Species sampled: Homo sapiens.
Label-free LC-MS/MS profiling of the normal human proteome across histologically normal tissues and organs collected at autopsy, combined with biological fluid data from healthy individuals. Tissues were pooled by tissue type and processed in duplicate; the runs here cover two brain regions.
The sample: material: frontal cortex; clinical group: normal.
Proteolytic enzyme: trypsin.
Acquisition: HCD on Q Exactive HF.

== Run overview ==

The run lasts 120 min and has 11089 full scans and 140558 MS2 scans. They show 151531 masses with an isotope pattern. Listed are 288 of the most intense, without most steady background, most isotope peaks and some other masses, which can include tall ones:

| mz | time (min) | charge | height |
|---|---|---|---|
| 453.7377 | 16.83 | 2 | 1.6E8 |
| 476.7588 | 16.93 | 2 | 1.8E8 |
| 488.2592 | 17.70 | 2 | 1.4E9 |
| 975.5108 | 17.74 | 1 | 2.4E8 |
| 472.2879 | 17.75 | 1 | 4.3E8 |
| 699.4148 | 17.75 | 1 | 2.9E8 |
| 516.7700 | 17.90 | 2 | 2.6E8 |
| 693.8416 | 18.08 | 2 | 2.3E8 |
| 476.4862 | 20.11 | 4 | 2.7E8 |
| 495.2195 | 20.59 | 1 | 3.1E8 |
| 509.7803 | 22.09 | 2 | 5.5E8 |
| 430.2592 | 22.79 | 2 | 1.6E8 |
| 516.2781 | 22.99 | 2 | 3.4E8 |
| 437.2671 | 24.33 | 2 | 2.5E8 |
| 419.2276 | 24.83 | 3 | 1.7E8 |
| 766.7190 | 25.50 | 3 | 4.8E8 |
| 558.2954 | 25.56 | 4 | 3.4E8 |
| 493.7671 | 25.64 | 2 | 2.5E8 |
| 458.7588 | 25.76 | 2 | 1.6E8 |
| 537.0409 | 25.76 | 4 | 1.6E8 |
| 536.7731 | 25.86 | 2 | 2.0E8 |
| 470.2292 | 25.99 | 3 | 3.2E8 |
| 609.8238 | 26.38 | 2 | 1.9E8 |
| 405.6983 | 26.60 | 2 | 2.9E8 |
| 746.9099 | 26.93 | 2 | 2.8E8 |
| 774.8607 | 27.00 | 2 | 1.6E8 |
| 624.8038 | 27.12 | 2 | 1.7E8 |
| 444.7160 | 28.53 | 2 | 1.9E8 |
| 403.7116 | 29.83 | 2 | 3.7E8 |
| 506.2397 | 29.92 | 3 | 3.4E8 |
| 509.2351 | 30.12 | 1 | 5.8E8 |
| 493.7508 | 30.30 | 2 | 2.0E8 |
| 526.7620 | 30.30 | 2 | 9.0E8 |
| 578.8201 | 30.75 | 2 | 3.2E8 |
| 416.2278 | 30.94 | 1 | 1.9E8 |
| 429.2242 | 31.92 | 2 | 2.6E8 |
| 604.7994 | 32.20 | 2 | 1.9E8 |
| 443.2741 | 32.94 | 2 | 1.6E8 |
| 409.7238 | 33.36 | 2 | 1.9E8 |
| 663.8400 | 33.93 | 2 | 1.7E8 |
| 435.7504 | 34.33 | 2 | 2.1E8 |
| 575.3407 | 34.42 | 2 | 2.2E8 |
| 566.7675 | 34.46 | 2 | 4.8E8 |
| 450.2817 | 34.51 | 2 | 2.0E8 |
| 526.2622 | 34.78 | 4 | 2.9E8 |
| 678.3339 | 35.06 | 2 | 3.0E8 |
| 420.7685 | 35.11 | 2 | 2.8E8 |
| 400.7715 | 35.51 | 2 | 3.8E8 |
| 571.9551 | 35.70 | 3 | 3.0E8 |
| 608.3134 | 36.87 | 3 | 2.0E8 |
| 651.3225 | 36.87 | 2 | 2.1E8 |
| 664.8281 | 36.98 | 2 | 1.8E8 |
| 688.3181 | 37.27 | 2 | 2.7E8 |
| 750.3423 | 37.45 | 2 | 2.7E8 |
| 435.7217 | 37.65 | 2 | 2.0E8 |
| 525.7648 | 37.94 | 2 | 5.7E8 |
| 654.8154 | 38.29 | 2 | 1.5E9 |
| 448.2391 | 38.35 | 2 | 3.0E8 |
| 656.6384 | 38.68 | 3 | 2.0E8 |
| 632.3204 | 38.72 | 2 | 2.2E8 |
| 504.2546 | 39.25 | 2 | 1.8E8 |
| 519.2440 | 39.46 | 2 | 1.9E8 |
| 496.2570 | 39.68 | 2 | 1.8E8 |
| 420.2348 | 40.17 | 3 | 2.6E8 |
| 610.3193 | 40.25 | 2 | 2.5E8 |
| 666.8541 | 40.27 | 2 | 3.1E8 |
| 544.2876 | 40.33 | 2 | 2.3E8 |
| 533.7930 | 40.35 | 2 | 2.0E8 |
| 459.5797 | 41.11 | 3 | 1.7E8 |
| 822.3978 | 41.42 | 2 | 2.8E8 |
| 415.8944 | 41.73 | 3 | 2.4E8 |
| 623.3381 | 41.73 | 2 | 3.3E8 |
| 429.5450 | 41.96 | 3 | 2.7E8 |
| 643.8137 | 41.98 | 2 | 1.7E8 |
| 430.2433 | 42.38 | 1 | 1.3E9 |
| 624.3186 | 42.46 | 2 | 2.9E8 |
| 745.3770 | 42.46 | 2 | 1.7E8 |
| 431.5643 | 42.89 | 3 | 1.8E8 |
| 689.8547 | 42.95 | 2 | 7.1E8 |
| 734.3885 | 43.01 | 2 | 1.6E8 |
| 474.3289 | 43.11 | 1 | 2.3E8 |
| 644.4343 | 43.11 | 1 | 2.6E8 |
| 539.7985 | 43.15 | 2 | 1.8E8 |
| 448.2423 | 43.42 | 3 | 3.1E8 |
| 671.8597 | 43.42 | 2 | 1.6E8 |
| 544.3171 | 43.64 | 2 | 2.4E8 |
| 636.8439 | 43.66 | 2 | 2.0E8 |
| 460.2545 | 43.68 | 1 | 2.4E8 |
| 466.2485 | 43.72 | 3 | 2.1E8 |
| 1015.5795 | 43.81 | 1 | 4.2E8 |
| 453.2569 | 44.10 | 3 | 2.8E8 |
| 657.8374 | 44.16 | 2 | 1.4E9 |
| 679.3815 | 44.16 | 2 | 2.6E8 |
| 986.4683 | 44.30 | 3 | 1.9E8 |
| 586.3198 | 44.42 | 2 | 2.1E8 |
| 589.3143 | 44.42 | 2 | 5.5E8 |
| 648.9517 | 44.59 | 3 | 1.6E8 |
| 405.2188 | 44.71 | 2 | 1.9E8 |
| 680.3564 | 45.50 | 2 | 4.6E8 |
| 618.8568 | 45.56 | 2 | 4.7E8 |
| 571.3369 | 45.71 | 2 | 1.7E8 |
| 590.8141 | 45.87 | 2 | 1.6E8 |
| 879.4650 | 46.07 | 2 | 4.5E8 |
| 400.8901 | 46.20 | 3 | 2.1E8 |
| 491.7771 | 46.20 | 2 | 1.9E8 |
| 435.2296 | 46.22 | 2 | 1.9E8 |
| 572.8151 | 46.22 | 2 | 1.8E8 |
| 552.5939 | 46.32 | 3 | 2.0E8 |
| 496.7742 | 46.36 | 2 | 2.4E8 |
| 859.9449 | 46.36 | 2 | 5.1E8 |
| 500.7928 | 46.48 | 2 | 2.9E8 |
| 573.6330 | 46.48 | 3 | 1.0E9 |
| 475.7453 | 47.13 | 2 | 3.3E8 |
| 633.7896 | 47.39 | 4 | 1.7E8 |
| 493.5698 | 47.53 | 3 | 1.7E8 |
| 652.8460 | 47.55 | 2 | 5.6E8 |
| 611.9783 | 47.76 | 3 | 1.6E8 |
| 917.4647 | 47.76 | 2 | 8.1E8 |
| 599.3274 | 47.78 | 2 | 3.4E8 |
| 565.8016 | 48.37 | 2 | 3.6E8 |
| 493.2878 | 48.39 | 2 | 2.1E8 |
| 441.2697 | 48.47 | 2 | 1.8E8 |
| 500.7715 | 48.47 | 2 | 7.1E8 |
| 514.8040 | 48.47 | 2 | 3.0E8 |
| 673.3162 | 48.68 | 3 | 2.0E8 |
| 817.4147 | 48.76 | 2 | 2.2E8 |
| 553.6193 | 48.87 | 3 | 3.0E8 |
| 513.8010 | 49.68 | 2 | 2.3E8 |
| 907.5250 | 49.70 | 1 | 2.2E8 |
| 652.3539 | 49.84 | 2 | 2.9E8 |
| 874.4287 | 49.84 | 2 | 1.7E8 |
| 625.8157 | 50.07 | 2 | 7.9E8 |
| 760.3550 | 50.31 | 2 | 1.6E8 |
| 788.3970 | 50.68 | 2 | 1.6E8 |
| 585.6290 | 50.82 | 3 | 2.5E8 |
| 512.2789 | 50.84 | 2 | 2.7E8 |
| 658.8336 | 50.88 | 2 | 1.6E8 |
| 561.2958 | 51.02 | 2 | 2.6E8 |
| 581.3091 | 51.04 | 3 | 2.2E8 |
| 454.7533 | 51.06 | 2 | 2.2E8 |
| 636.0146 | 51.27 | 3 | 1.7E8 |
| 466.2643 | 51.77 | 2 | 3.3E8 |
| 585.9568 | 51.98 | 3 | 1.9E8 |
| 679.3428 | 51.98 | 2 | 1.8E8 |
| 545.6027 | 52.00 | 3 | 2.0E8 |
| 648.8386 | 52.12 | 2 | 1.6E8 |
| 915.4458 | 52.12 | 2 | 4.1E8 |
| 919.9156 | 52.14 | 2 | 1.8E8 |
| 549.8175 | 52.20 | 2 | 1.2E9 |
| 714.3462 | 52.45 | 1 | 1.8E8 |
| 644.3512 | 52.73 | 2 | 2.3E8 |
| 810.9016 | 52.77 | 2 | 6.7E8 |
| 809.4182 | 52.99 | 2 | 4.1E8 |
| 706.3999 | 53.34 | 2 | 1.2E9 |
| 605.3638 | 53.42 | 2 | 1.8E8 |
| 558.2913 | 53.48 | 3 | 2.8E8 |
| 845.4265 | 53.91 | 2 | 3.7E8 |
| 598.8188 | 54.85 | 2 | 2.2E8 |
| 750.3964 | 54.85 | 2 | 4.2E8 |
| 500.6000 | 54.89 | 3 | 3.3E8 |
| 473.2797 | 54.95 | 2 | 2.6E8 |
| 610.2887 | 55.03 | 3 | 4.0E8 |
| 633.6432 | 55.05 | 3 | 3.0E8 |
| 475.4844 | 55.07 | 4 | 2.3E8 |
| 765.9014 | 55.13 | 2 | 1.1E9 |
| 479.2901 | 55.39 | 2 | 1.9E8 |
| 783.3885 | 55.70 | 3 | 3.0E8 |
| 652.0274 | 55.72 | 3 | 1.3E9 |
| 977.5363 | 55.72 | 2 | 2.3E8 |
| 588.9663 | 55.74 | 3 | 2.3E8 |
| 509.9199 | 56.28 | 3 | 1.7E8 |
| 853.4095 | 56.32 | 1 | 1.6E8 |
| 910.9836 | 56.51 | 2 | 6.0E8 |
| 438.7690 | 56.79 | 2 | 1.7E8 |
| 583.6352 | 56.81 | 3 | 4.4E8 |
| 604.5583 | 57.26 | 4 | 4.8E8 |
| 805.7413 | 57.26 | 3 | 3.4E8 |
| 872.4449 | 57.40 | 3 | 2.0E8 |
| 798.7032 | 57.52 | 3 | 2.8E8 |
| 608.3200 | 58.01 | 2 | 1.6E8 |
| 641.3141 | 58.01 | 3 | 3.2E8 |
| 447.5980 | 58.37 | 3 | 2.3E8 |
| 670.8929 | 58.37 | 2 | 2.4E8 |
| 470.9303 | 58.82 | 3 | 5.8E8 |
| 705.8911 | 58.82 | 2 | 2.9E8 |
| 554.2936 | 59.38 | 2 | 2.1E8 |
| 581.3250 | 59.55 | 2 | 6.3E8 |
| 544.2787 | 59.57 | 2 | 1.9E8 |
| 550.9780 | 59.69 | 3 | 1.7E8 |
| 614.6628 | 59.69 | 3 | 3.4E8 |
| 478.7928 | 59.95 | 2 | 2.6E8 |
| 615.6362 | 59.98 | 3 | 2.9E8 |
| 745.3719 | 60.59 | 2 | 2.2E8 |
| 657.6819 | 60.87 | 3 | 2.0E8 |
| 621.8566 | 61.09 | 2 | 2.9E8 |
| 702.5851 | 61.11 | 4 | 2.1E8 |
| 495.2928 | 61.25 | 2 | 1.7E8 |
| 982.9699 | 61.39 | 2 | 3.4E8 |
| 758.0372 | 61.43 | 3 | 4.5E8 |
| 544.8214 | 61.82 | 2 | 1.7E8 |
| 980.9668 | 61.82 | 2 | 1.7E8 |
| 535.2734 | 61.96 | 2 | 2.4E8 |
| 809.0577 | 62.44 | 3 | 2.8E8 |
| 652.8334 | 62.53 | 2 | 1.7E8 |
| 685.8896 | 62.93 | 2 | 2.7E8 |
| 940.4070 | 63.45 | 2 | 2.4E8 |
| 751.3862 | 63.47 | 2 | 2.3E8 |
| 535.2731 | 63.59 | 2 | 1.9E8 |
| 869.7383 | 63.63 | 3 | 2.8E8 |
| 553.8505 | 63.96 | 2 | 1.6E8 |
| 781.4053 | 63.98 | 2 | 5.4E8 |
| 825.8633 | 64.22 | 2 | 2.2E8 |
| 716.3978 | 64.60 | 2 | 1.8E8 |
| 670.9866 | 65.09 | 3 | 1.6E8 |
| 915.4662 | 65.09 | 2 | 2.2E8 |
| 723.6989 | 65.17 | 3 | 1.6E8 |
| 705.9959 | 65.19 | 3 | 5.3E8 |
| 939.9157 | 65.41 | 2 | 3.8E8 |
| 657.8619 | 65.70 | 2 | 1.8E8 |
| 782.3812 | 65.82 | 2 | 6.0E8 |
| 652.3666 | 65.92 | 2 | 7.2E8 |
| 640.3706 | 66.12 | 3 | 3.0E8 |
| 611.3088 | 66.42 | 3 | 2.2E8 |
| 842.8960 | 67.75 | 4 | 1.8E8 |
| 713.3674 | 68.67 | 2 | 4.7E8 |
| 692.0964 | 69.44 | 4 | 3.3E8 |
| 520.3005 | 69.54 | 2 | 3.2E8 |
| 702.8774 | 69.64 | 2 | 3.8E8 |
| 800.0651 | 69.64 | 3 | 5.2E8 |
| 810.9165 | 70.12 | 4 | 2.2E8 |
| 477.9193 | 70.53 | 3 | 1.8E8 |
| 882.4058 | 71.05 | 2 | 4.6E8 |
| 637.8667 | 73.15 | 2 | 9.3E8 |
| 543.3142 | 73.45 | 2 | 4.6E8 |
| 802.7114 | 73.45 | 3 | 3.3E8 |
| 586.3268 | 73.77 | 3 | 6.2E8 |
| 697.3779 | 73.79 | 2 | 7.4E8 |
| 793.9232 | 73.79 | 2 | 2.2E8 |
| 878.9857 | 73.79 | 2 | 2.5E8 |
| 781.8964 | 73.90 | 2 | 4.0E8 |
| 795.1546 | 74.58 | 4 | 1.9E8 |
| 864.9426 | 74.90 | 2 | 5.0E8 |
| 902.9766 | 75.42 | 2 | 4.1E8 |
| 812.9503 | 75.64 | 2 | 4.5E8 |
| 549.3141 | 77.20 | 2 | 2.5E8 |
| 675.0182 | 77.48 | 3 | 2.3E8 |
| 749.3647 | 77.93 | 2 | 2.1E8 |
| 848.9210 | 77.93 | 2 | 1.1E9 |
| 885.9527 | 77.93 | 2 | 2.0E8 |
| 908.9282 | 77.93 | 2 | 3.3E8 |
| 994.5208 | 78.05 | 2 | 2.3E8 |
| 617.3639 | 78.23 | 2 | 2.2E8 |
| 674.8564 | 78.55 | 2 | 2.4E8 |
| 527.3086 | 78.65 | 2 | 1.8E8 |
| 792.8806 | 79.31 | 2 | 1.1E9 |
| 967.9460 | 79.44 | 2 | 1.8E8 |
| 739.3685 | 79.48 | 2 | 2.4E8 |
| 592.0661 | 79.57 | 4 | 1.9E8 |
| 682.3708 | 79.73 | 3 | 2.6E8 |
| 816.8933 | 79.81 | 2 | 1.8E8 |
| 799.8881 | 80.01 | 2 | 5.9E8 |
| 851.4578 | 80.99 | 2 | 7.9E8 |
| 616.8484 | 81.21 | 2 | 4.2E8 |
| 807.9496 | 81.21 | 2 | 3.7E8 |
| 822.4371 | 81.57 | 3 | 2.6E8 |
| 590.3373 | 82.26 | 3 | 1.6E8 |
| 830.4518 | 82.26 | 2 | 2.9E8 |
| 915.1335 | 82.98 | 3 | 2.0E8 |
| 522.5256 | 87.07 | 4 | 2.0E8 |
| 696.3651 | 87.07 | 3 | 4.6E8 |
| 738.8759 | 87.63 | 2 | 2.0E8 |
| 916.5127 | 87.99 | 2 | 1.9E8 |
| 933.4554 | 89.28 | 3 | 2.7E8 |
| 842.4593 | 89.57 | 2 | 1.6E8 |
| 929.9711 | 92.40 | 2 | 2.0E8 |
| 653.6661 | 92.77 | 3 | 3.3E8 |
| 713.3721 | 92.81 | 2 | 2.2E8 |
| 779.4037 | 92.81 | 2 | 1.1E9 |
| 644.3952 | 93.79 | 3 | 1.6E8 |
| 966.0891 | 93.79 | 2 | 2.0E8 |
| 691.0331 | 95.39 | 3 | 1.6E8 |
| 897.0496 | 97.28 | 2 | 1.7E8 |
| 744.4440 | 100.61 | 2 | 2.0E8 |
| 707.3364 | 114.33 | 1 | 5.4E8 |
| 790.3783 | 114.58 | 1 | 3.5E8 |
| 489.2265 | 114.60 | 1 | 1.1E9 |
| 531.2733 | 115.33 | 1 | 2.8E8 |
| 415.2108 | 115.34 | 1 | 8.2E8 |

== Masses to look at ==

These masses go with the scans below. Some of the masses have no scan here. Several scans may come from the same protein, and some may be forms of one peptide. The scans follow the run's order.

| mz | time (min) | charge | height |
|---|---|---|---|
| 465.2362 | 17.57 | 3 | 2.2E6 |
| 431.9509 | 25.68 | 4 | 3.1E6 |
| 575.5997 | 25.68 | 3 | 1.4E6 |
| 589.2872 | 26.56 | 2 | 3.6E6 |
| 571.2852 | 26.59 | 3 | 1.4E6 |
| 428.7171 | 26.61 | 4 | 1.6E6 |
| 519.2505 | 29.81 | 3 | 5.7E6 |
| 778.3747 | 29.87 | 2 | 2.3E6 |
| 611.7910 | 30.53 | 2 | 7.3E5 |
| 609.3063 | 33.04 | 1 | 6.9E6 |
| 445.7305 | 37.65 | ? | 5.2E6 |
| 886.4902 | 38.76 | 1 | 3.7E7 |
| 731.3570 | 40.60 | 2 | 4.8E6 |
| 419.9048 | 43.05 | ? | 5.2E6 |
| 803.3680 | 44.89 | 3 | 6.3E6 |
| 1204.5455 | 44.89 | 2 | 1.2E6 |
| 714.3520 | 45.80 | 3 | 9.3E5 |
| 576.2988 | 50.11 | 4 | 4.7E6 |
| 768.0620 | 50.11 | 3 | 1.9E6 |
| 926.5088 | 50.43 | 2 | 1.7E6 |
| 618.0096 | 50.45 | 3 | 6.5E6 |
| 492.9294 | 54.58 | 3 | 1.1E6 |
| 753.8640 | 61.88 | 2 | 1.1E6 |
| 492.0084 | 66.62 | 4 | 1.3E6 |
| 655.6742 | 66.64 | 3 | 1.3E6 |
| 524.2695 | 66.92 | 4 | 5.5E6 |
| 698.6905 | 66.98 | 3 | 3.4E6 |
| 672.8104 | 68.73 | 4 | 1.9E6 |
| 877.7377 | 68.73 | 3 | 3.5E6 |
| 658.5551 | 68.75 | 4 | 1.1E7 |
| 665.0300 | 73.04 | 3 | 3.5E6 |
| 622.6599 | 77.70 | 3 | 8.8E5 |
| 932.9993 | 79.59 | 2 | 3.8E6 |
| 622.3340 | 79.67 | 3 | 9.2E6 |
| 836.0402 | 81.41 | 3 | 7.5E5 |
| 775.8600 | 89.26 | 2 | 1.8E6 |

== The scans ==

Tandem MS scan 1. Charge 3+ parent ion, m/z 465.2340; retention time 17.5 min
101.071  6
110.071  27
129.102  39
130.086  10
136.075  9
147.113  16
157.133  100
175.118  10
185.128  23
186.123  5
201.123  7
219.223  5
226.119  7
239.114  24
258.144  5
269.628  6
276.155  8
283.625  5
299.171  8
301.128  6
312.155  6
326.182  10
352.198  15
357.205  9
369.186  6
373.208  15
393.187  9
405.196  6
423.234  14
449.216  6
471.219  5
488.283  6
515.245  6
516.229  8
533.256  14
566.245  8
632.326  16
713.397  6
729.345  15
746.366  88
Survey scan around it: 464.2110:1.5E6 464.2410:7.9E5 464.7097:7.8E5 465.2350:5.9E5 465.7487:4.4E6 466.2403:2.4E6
Top candidate: HYQHVAAVDPEK
Estimated confidence: 90%
Protein: Amyloid beta precursor like protein 1 (APLP1, P51693)
Matched peaks: 101.071 Q immonium, 110.071 H immonium, 129.102 y1-H2O, 130.086 y1-NH3, 136.075 Y immonium, 147.113 y1, 258.144 y2-H2O, 276.155 y2, 283.625 b4 2+, 301.128 b2, 373.208 y3, 566.245 b4
Likely co-fragmented peptide: AINVQEEK (2+), giving 185.128 b2, 299.171 b3, 405.196 y3, 533.256 y4, 632.326 y5, 746.366 y6

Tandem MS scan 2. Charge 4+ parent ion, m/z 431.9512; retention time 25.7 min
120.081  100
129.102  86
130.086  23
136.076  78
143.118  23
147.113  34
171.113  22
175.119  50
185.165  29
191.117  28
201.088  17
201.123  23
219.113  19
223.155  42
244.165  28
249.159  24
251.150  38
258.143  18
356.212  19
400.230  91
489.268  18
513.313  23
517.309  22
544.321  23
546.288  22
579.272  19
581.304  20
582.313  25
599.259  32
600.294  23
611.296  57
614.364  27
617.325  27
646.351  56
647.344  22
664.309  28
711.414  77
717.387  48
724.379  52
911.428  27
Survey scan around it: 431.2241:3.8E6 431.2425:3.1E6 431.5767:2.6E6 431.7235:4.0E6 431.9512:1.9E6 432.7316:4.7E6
Top candidate: LVEDAPQC[Carbamidomethyl]HEHFSR
Estimated confidence: 60%
Could also be: something else (40%)
Protein: Carnosine synthase 1 (CARNS1, A5YM72), if the peptide is right
Matched peaks: 120.081 F immonium, 175.119 y1, 185.165 a2, 546.288 y4, 599.259 y9 2+

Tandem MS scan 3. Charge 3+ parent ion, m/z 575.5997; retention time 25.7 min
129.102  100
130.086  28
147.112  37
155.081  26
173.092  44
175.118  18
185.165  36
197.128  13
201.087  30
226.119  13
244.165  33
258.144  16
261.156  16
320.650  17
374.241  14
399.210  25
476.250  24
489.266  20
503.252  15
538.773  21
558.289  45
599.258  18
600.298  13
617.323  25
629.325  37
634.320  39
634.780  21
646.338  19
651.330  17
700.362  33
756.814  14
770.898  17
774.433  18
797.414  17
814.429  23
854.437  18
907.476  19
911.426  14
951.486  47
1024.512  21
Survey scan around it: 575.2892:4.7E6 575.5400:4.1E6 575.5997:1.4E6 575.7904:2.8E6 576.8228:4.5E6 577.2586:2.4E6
Top candidate: LVEDAPQC[Carbamidomethyl]HEHFSR
Estimated confidence: 90%
Protein: Carnosine synthase 1 (CARNS1, A5YM72)
Matched peaks: 175.118 y1, 185.165 a2, 599.258 y9 2+, 634.780 y10 2+, 756.814 y12 2+
Likely co-fragmented peptide: AEPPKAPEQEQAAPGPAAGGEAPK (4+), giving 147.112 y1, 201.087 b2, 244.165 y2, 558.289 y6, 629.325 y7, 700.362 y8, 797.414 y9, 854.437 y10, 951.486 y11

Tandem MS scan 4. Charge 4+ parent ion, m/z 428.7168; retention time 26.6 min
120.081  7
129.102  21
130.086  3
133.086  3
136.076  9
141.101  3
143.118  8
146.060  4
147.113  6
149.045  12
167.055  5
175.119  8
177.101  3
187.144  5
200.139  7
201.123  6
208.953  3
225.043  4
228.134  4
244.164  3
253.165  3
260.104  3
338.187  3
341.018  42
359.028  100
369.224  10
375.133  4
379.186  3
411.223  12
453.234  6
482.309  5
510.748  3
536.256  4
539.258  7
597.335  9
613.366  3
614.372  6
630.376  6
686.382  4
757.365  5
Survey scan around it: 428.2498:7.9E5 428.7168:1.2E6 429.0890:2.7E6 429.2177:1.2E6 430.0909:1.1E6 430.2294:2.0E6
Top candidate: IKETYGDTEAIC[Carbamidomethyl]RR
Estimated confidence: 90%
Protein: Plasma membrane calcium-transporting ATPase 2 (ATP2B2, Q01814)
Matched peaks: 136.076 Y immonium, 175.119 y1, 338.187 y5 2+, 453.234 y7 2+, 510.748 y8 2+, 539.258 y9 2+

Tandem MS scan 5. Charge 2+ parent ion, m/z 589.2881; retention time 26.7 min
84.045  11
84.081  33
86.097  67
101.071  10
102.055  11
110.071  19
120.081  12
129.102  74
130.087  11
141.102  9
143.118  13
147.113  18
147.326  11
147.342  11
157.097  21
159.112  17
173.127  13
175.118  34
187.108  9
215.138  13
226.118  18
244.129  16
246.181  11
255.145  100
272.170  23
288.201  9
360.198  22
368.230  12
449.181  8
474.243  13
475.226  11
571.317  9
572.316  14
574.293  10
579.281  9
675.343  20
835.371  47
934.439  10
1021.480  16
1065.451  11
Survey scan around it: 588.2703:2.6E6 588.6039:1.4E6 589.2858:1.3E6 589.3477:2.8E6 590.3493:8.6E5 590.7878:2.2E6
Top candidate: GVSVC[Carbamidomethyl]TVDGQR
Estimated confidence: 99%
Protein: Glutaminase kidney isoform, mitochondrial (GLS, O94925)
Matched peaks: 84.045 Q-NH3 immonium, 101.071 Q immonium, 129.102 a2, 157.097 b2, 175.118 y1, 226.118 b3-H2O, 244.129 b3, 360.198 y3, 475.226 y4, 574.293 y5, 675.343 y6, 835.371 y7, 934.439 y8, 1021.480 y9

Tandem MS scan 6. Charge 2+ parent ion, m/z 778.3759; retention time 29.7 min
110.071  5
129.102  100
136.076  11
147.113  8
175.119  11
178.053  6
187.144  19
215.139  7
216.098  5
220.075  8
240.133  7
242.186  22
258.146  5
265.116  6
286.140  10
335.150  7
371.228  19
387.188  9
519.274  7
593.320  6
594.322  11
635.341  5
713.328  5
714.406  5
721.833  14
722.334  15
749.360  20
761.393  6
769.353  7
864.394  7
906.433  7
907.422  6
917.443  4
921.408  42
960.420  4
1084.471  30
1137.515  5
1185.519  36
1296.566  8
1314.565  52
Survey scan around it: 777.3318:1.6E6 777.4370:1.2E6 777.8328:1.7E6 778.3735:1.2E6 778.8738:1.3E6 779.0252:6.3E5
Top candidate: IKETYGDTEAIC[Carbamidomethyl]R
Estimated confidence: 99%
Protein: Plasma membrane calcium-transporting ATPase 2 (ATP2B2, Q01814)
Matched peaks: 136.076 Y immonium, 175.119 y1, 240.133 int(KE-H2O), 242.186 b2, 258.146 int(KE), 265.116 int(TY), 335.150 y2, 371.228 b3, 519.274 y4, 635.341 b5, 721.833 y12 2+, 722.334 y12 2+ M+1, 749.360 y6, 864.394 y7, 921.408 y8, 1084.471 y9, 1185.519 y10, 1314.565 y11

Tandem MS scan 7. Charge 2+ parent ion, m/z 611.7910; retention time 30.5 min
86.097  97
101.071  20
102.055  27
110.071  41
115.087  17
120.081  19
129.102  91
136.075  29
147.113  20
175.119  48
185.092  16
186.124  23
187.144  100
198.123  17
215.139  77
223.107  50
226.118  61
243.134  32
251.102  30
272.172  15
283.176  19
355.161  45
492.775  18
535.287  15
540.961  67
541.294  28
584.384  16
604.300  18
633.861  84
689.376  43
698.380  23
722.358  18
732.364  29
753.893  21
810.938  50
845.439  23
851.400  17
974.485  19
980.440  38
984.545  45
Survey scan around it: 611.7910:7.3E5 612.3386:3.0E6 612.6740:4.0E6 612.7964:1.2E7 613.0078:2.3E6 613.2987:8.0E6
Top candidate: LEEETNAFNR
Estimated confidence: 80%
Could also be: something else (20%)
Protein: Septin-8 (SEPTIN8, Q92599), if the peptide is right
Matched peaks: 86.097 L/I immonium, 102.055 E immonium, 120.081 F immonium, 175.119 y1, 215.139 a2, 243.134 b2, 722.358 y6, 851.400 y7, 980.440 y8

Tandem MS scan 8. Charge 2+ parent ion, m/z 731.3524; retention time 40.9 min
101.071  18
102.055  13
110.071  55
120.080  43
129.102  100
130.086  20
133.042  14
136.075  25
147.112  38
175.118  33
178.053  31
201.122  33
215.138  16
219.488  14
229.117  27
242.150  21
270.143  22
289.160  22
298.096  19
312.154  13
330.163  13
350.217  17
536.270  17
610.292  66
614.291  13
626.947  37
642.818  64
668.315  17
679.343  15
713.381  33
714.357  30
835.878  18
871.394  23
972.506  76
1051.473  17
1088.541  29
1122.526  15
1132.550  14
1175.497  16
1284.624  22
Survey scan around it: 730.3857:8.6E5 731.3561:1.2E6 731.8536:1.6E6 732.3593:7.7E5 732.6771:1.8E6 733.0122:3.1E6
Top candidate: DLTC[Carbamidomethyl]PTGASAELAR
Estimated confidence: 90%
Protein: Carnosine synthase 1 (CARNS1, A5YM72)
Matched peaks: 102.055 E immonium, 133.042 C(cam) immonium, 175.118 y1, 201.122 a2, 229.117 b2, 312.154 b3-H2O, 330.163 b3, 972.506 y10, 1132.550 y11

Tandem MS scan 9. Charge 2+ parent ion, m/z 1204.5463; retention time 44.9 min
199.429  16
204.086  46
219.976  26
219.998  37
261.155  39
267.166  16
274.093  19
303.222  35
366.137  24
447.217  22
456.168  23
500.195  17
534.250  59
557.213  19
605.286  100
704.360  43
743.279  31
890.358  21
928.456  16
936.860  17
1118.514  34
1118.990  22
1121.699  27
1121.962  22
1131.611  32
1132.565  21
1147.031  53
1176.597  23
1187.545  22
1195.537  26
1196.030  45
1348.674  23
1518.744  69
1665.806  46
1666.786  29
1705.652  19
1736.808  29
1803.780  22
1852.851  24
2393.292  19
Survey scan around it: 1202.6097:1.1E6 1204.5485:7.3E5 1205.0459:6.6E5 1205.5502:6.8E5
Top candidate: DGPGETDAFGNSEGKELVASGENK
Estimated confidence: 99%
Protein: Glutaminase kidney isoform, mitochondrial (GLS, O94925)
Matched peaks: 261.155 y2, 447.217 y4, 456.168 b5, 500.195 int(PGETD), 534.250 y5, 557.213 b6, 605.286 y6, 704.360 y7, 743.279 b8, 890.358 b9, 928.456 y9-H2O, 1118.514 y22 2+, 1131.611 y11, 1147.031 y23 2+, 1195.537 parent-H2O 2+, 1196.030 parent-NH3 2+, 1518.744 y15, 1665.806 y16, 1803.780 b18

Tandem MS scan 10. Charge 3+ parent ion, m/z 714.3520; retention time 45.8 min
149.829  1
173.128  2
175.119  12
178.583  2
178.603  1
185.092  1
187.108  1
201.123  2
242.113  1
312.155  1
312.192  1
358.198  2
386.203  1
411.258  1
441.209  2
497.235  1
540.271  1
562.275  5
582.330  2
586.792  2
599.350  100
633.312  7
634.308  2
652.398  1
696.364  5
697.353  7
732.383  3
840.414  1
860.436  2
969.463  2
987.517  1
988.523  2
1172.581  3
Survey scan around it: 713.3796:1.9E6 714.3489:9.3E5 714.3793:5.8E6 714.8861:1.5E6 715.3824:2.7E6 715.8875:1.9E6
Top candidate: SLAGGSPGAAEAPGSAQVAGLC[Carbamidomethyl]GR
Estimated confidence: 90%
Protein: Amyloid beta precursor like protein 1 (APLP1, P51693)
Matched peaks: 173.128 a2, 175.119 y1, 201.123 b2, 242.113 int(GSP), 386.203 b5, 441.209 int(PGSAQ), 497.235 int(PGAAEA), 562.275 y5, 586.792 y12 2+, 633.312 y6, 732.383 y7, 860.436 y8, 969.463 b12, 1172.581 y12

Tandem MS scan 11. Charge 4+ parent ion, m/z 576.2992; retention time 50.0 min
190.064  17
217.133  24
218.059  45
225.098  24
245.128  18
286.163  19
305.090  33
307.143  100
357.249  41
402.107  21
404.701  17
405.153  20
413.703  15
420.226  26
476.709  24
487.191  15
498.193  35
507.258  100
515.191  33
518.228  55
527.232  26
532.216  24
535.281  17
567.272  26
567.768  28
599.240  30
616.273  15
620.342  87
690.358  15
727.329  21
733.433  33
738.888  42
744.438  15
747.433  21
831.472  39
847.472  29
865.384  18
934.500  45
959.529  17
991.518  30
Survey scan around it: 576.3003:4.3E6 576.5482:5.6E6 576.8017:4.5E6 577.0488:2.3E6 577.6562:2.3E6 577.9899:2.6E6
Top candidate: HSTGDTKVPFC[Carbamidomethyl]LQSC[Carbamidomethyl]VKPLK
Estimated confidence: 99%
Protein: Glutaminase kidney isoform, mitochondrial (GLS, O94925)
Matched peaks: 225.098 b2, 357.249 y3, 404.701 b8-H2O 2+, 413.703 b8 2+, 498.193 b5, 599.240 b6, 690.358 y11 2+, 727.329 b7, 738.888 y12 2+, 744.438 y6, 831.472 y7, 959.529 y8

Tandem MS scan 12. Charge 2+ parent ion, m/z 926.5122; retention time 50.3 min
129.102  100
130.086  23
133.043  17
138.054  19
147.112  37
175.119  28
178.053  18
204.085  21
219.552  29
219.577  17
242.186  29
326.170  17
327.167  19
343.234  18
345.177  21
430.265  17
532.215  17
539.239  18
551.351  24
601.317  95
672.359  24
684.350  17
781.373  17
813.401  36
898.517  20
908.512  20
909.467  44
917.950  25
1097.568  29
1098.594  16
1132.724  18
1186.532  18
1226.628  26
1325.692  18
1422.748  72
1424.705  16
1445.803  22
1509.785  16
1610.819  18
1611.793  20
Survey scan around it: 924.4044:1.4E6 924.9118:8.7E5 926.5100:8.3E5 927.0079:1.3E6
Top candidate: LKTSPVEGLPGTAPDLEK
Estimated confidence: 90%
Protein: Plasma membrane calcium-transporting ATPase 2 (ATP2B2, Q01814)
Matched peaks: 129.102 y1-H2O, 130.086 y1-NH3, 147.112 y1, 242.186 b2, 326.170 int(PVE), 327.167 int(PGTA), 343.234 b3, 430.265 b4, 601.317 y5, 672.359 y6, 813.401 y8-NH3, 908.512 b9-NH3, 909.467 y9-H2O, 1097.568 y11, 1226.628 y12, 1325.692 y13, 1422.748 y14, 1509.785 y15, 1610.819 y16

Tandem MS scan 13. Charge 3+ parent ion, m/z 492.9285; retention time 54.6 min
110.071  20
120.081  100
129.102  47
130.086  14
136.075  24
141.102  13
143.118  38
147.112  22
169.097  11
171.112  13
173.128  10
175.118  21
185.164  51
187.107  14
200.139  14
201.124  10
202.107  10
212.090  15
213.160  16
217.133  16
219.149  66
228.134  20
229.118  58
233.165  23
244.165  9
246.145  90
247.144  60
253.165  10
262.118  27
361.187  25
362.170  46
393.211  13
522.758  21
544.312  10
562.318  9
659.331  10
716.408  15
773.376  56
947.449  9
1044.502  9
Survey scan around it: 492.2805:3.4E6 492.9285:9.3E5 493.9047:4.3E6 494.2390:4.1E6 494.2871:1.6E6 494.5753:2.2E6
Top candidate: PFC[Carbamidomethyl]LQSC[Carbamidomethyl]VKPLK
Estimated confidence: 35%
Could also be: something else (65%)
Protein: Glutaminase kidney isoform, mitochondrial (GLS, O94925), if the peptide is right
Matched peaks: 120.081 F immonium, 129.102 y1-H2O, 130.086 y1-NH3, 147.112 y1, 217.133 a2

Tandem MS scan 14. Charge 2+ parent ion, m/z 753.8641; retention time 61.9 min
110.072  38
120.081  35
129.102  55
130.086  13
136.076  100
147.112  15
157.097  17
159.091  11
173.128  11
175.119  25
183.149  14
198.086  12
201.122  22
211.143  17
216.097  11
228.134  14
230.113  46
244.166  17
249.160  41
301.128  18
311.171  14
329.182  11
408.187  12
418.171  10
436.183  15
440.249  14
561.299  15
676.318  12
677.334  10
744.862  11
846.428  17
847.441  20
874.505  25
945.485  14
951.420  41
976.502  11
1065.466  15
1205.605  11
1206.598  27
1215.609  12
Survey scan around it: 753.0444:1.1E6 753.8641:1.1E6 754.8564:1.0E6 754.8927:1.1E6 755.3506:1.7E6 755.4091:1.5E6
Top candidate: unknown

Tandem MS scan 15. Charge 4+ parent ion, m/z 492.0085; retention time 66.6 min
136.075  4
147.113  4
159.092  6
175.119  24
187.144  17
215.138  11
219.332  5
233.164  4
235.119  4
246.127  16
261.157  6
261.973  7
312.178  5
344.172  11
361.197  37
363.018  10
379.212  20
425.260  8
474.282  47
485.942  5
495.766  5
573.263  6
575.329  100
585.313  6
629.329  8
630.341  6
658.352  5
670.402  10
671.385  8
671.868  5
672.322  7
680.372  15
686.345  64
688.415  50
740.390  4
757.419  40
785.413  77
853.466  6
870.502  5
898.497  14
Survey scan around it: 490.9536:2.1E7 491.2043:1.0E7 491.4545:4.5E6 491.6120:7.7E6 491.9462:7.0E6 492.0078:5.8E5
Top candidate: C[Carbamidomethyl]LQALEFLHSNQVIHR
Estimated confidence: 85%
Could also be: something else (15%)
Protein: Serine/threonine-protein kinase PAK 1 (PAK1, Q13153)
Matched peaks: 175.119 y1, 246.127 a2, 312.178 y2, 425.260 y3, 495.766 y8 2+, 853.466 y7

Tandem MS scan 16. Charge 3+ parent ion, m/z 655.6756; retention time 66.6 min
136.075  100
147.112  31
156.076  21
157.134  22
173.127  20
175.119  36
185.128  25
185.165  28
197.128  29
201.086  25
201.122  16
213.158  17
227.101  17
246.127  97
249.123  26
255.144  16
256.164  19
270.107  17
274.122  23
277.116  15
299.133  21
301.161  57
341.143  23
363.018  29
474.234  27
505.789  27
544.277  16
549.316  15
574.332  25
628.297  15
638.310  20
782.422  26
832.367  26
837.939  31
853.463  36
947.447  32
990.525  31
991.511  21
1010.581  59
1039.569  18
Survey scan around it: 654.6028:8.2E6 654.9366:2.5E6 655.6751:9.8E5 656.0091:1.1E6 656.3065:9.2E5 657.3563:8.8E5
Top candidate: C[Carbamidomethyl]LQALEFLHSNQVIHR
Estimated confidence: 85%
Could also be: something else (15%)
Protein: Serine/threonine-protein kinase PAK 1 (PAK1, Q13153)
Matched peaks: 175.119 y1, 246.127 a2, 274.122 b2, 782.422 y13 2+, 837.939 y14-NH3 2+, 853.463 y7, 990.525 y8

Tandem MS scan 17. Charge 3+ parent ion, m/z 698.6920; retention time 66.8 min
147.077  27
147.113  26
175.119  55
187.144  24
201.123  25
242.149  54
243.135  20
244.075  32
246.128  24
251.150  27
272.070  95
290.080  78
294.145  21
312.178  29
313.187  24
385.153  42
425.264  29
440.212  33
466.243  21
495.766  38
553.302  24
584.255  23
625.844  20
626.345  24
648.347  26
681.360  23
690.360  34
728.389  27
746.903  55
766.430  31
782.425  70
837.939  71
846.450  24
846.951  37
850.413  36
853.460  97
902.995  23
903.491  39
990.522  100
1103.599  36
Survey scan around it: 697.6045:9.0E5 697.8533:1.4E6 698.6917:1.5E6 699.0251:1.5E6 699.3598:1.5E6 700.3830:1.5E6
Against scan 16, this peptide measures about 129.05 Da heavier. The peaks in common include scan 16's y1, y7, y8 and y13 2+.
Top candidate: EC[Carbamidomethyl]LQALEFLHSNQVIHR
Estimated confidence: 99%
Protein: Serine/threonine-protein kinase PAK 1 (PAK1, Q13153)
Matched peaks: 175.119 y1, 242.149 int(LQ), 243.135 int(LE), 251.150 int(LH), 272.070 b2-H2O, 290.080 b2, 312.178 y2, 313.187 int(LQA), 385.153 b3-H2O, 425.264 y3, 495.766 y8 2+, 584.255 b5-H2O, 625.844 y10 2+, 626.345 y10 2+ M+1, 681.360 y11-H2O 2+, 690.360 y11 2+, 746.903 y12 2+, 766.430 y6, 782.425 y13 2+, 837.939 y14-NH3 2+, 846.450 y14 2+, 846.951 y14 2+ M+1, 853.460 y7, 902.995 y15 2+, 903.491 y15 2+ M+1, 990.522 y8, 1103.599 y9

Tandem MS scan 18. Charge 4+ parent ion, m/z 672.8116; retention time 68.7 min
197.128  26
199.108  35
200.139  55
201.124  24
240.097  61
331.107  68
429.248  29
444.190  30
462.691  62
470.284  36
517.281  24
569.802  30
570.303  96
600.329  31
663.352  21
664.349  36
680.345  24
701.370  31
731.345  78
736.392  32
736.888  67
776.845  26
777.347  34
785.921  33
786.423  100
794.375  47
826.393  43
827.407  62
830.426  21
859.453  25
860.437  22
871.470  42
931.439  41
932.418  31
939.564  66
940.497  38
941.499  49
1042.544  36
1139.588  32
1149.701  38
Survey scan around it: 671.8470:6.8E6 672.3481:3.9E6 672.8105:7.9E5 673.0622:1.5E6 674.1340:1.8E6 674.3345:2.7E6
Top candidate: [Carbamidomethyl]-GIHFC[Carbamidomethyl]HDLVSLC[Carbamidomethyl]NFHNYDNLR
Estimated confidence: 15%
Could also be: GIH[Carbamidomethyl]FC[Carbamidomethyl]HDLVSLC[Carbamidomethyl]NFHNYDNLR (10%); GIHFC[Carbamidomethyl]H[Carbamidomethyl]DLVSLC[Carbamidomethyl]NFHNYDNLR (10%); something else (65%)
Too few site-determining ions to place the modification firmly.
Protein: Glutaminase kidney isoform, mitochondrial (GLS, O94925), if the peptide is right
Matched peaks, assuming the first: 200.139 a2, 462.691 b7 2+, 517.281 y4, 680.345 y5, 776.845 y12 2+, 777.347 y6-NH3, 794.375 y6, 826.393 y13 2+, 931.439 y7

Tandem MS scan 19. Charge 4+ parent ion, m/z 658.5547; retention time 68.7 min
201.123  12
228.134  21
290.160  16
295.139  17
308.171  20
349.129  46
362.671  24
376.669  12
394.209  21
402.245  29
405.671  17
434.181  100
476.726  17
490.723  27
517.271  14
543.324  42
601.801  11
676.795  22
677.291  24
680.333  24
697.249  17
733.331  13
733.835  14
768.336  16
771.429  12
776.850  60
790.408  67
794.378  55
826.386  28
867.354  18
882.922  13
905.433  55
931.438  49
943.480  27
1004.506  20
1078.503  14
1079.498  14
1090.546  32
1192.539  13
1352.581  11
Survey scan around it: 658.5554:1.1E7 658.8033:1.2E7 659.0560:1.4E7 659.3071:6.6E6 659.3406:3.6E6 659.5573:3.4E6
Top candidate: GIHFC[Carbamidomethyl]HDLVSLC[Carbamidomethyl]NFHNYDNLR
Estimated confidence: 99%
Protein: Glutaminase kidney isoform, mitochondrial (GLS, O94925)
Matched peaks: 201.123 int(SL), 228.134 int(NL), 290.160 b3-H2O, 308.171 b3, 376.669 b6 2+, 402.245 y3, 434.181 b7 2+, 490.723 b8 2+, 517.271 y4, 676.795 y10 2+, 677.291 y10 2+ M+1, 680.333 y5, 733.331 y11 2+, 733.835 y11 2+ M+1, 768.336 b13-H2O 2+, 776.850 y12 2+, 794.378 y6, 826.386 y13 2+, 867.354 b7, 882.922 y14 2+, 931.438 y7, 1078.503 y8, 1079.498 b9, 1192.539 y9, 1352.581 y10

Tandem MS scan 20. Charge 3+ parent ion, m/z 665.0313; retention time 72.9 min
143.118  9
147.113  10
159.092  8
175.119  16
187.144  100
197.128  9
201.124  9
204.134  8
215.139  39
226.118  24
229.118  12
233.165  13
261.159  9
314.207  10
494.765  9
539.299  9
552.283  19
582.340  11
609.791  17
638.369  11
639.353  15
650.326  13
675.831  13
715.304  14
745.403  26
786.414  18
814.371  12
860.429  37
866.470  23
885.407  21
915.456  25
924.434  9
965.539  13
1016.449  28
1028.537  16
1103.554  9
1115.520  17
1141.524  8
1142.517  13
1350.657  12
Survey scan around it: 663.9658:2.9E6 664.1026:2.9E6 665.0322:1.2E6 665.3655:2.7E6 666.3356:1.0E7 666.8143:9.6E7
Top candidate: KNPQAVLDVLEFYNSKK
Estimated confidence: 99%
Protein: Serine/threonine-protein kinase PAK 1 (PAK1, Q13153)
Matched peaks: 147.113 y1, 226.118 b2-NH3, 539.299 b5, 638.369 b6, 639.353 y5, 786.414 y6, 866.470 b8, 915.456 y7, 965.539 b9, 1028.537 y8
Likely co-fragmented peptide: TLVMAVYDFDR (2+), giving 175.119 y1, 215.139 b2, 314.207 b3, 715.304 y5, 814.371 y6, 885.407 y7, 1016.449 y8, 1115.520 y9

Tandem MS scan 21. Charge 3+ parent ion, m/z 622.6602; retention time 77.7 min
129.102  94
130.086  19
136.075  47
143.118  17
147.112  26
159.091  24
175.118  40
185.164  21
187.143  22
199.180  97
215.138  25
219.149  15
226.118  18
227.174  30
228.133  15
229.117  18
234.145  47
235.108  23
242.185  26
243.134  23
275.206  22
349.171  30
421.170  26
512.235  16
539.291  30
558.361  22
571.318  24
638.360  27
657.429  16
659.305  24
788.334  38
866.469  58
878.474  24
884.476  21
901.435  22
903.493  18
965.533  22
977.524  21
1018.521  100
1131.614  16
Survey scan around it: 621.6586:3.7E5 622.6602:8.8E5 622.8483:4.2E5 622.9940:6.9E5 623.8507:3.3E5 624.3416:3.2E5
Relative to scan 20, the neutral mass is about 127.11 Da lighter. The peaks in common include that scan's b5, b6, b8, b9 and y1. Shifted by that mass: scan 20's y5 to 512.235 (y4 here), y6 to 659.305 (y5 here), y7 to 788.334 (y6 here), y8 to 901.435 (y7 here).
Top candidate: KNPQAVLDVLEFYN[Deamidated]SK
Estimated confidence: 99%
Protein: Serine/threonine-protein kinase PAK 1 (PAK1, Q13153)
Matched peaks: 129.102 y1-H2O, 130.086 y1-NH3, 136.075 Y immonium, 147.112 y1, 226.118 b2-NH3, 234.145 y2, 349.171 y3, 512.235 y4, 539.291 b5, 638.360 b6, 659.305 y5, 788.334 y6, 866.469 b8, 901.435 y7, 965.533 b9

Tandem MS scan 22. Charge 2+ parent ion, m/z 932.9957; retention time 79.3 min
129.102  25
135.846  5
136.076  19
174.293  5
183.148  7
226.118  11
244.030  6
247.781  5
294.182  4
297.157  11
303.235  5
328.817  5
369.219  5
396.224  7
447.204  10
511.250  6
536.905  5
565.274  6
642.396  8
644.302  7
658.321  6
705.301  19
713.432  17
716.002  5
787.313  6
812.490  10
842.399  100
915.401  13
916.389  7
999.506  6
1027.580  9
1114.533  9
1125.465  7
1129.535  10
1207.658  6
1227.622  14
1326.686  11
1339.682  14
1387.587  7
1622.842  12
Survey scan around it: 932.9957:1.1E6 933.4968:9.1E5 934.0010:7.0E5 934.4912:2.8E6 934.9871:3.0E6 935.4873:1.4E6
Top candidate: KNPQAVLDVLEFYNSK
Estimated confidence: 90%
Protein: Serine/threonine-protein kinase PAK 1 (PAK1, Q13153)
Matched peaks: 129.102 y1-H2O, 136.076 Y immonium, 226.118 b2-NH3, 297.157 int(PQA), 396.224 int(PQAV), 511.250 y4, 658.321 y5, 999.506 y8, 1114.533 y9, 1207.658 b11, 1227.622 y10, 1326.686 y11, 1622.842 y14

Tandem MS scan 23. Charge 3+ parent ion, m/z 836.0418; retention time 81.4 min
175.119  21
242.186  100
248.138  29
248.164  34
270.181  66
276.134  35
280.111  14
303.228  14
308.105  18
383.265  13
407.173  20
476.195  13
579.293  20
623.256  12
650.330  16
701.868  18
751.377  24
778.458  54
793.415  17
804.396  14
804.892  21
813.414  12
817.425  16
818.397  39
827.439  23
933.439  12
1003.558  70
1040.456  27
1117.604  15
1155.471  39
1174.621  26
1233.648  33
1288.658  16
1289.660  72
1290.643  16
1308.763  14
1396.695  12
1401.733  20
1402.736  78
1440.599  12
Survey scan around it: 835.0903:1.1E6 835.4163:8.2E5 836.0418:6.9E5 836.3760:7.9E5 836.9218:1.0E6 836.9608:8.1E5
Top candidate: C[Carbamidomethyl]FVSFPLNTGDLDC[Carbamidomethyl]ETC[Carbamidomethyl]TITR
Estimated confidence: 90%
Protein: Transmembrane protein 126A (TMEM126A, Q9H061)
Matched peaks: 175.119 y1, 280.111 a2, 308.105 b2, 407.173 b3, 476.195 b4-H2O, 623.256 b5-H2O, 650.330 y5, 751.377 y6, 933.439 y16 2+, 1040.456 y8, 1155.471 y9, 1440.599 y12

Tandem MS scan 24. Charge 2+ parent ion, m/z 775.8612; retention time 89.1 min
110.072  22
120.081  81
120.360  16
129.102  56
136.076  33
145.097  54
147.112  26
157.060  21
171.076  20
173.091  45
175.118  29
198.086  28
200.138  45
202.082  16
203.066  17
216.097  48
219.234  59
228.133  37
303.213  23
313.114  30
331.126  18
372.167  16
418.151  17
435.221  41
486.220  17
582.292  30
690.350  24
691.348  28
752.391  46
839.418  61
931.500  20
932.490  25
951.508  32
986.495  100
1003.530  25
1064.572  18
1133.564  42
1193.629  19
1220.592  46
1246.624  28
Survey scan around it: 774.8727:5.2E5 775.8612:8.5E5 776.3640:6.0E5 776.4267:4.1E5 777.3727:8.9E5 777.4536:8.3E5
Top candidate: N[Deamidated]SQSFFSGLFGGSSK
Estimated confidence: 85%
Could also be: NSQ[Deamidated]SFFSGLFGGSSK (10%)
Too few site-determining ions to place the modification firmly.
Protein: Alpha-soluble NSF attachment protein (NAPA, P54920)
Matched peaks, assuming the first: 120.081 F immonium, 129.102 y1-H2O, 147.112 y1, 198.086 int(SQ-H2O), 202.082 int(GGS), 203.066 b2, 216.097 int(SQ), 313.114 b3-H2O, 331.126 b3, 418.151 b4, 435.221 y5, 582.292 y6, 752.391 y8, 839.418 y9, 986.495 y10, 1133.564 y11, 1220.592 y12

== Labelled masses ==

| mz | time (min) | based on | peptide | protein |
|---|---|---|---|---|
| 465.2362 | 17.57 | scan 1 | HYQHVAAVDPEK | APLP1 |
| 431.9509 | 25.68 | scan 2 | LVEDAPQC[Carbamidomethyl]HEHFSR (uncertain) | CARNS1, if the peptide is right |
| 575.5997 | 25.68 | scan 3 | LVEDAPQC[Carbamidomethyl]HEHFSR | CARNS1 |
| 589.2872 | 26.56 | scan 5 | GVSVC[Carbamidomethyl]TVDGQR | GLS |
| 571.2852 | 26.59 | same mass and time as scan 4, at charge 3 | IKETYGDTEAIC[Carbamidomethyl]RR | ATP2B2 |
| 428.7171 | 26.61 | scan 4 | IKETYGDTEAIC[Carbamidomethyl]RR | ATP2B2 |
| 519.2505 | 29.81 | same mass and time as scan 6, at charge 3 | IKETYGDTEAIC[Carbamidomethyl]R | ATP2B2 |
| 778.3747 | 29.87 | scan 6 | IKETYGDTEAIC[Carbamidomethyl]R | ATP2B2 |
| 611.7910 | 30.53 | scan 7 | LEEETNAFNR (uncertain) | SEPTIN8, if the peptide is right |
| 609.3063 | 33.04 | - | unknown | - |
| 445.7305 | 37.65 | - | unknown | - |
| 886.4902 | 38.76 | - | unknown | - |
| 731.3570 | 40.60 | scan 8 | DLTC[Carbamidomethyl]PTGASAELAR | CARNS1 |
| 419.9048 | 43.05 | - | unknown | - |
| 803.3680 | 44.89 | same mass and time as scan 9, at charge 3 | DGPGETDAFGNSEGKELVASGENK | GLS |
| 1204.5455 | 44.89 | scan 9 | DGPGETDAFGNSEGKELVASGENK | GLS |
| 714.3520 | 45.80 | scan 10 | SLAGGSPGAAEAPGSAQVAGLC[Carbamidomethyl]GR | APLP1 |
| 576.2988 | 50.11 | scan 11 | HSTGDTKVPFC[Carbamidomethyl]LQSC[Carbamidomethyl]VKPLK | GLS |
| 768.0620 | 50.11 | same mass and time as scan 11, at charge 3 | HSTGDTKVPFC[Carbamidomethyl]LQSC[Carbamidomethyl]VKPLK | GLS |
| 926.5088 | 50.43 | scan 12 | LKTSPVEGLPGTAPDLEK | ATP2B2 |
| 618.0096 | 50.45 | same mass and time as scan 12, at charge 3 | LKTSPVEGLPGTAPDLEK | ATP2B2 |
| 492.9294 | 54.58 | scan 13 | PFC[Carbamidomethyl]LQSC[Carbamidomethyl]VKPLK (only a guess) | GLS, if the peptide is right |
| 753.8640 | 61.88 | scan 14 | unknown | - |
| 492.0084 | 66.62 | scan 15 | C[Carbamidomethyl]LQALEFLHSNQVIHR | PAK1 |
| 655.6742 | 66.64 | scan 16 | C[Carbamidomethyl]LQALEFLHSNQVIHR | PAK1 |
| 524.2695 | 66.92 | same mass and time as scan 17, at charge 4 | EC[Carbamidomethyl]LQALEFLHSNQVIHR | PAK1 |
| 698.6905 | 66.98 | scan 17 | EC[Carbamidomethyl]LQALEFLHSNQVIHR | PAK1 |
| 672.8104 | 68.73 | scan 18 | [Carbamidomethyl]-GIHFC[Carbamidomethyl]HDLVSLC[Carbamidomethyl]NFHNYDNLR (only a guess) | GLS, if the peptide is right |
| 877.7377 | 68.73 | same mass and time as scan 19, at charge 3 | GIHFC[Carbamidomethyl]HDLVSLC[Carbamidomethyl]NFHNYDNLR | GLS |
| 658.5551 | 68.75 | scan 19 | GIHFC[Carbamidomethyl]HDLVSLC[Carbamidomethyl]NFHNYDNLR | GLS |
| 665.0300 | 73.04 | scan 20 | KNPQAVLDVLEFYNSKK | PAK1 |
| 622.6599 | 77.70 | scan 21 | KNPQAVLDVLEFYN[Deamidated]SK | PAK1 |
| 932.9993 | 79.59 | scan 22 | KNPQAVLDVLEFYNSK | PAK1 |
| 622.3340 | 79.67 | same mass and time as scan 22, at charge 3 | KNPQAVLDVLEFYNSK | PAK1 |
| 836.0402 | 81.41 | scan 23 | C[Carbamidomethyl]FVSFPLNTGDLDC[Carbamidomethyl]ETC[Carbamidomethyl]TITR | TMEM126A |
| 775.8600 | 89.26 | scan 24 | N[Deamidated]SQSFFSGLFGGSSK (site uncertain) | NAPA |

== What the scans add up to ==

- Scans 1 and 10: 2 peptides of Amyloid beta precursor like protein 1 (APLP1, P51693). These scans cover residues 39-62 and 430-441 of its 650 residues.
- Scans 3 and 8: 2 peptides of Carnosine synthase 1 (CARNS1, A5YM72). These scans cover residues 72-85 and 564-577 of its 827 residues. Scan 2 may belong here too.
- Scans 4, 6 and 12: 3 peptides of Plasma membrane calcium-transporting ATPase 2 (ATP2B2, Q01814). These scans cover residues 46-77 of its 1243 residues.
- Scans 5, 9, 11 and 19: 4 peptides of Glutaminase kidney isoform, mitochondrial (GLS, O94925). These scans cover residues 107-130, 262-292 and 514-534 of its 669 residues. Scans 13 and 18 may belong here too.
- Scans 15, 16, 17, 20, 21 and 22: 4 peptides of Serine/threonine-protein kinase PAK 1 (PAK1, Q13153). These scans cover residues 119-135 and 372-388 of its 545 residues.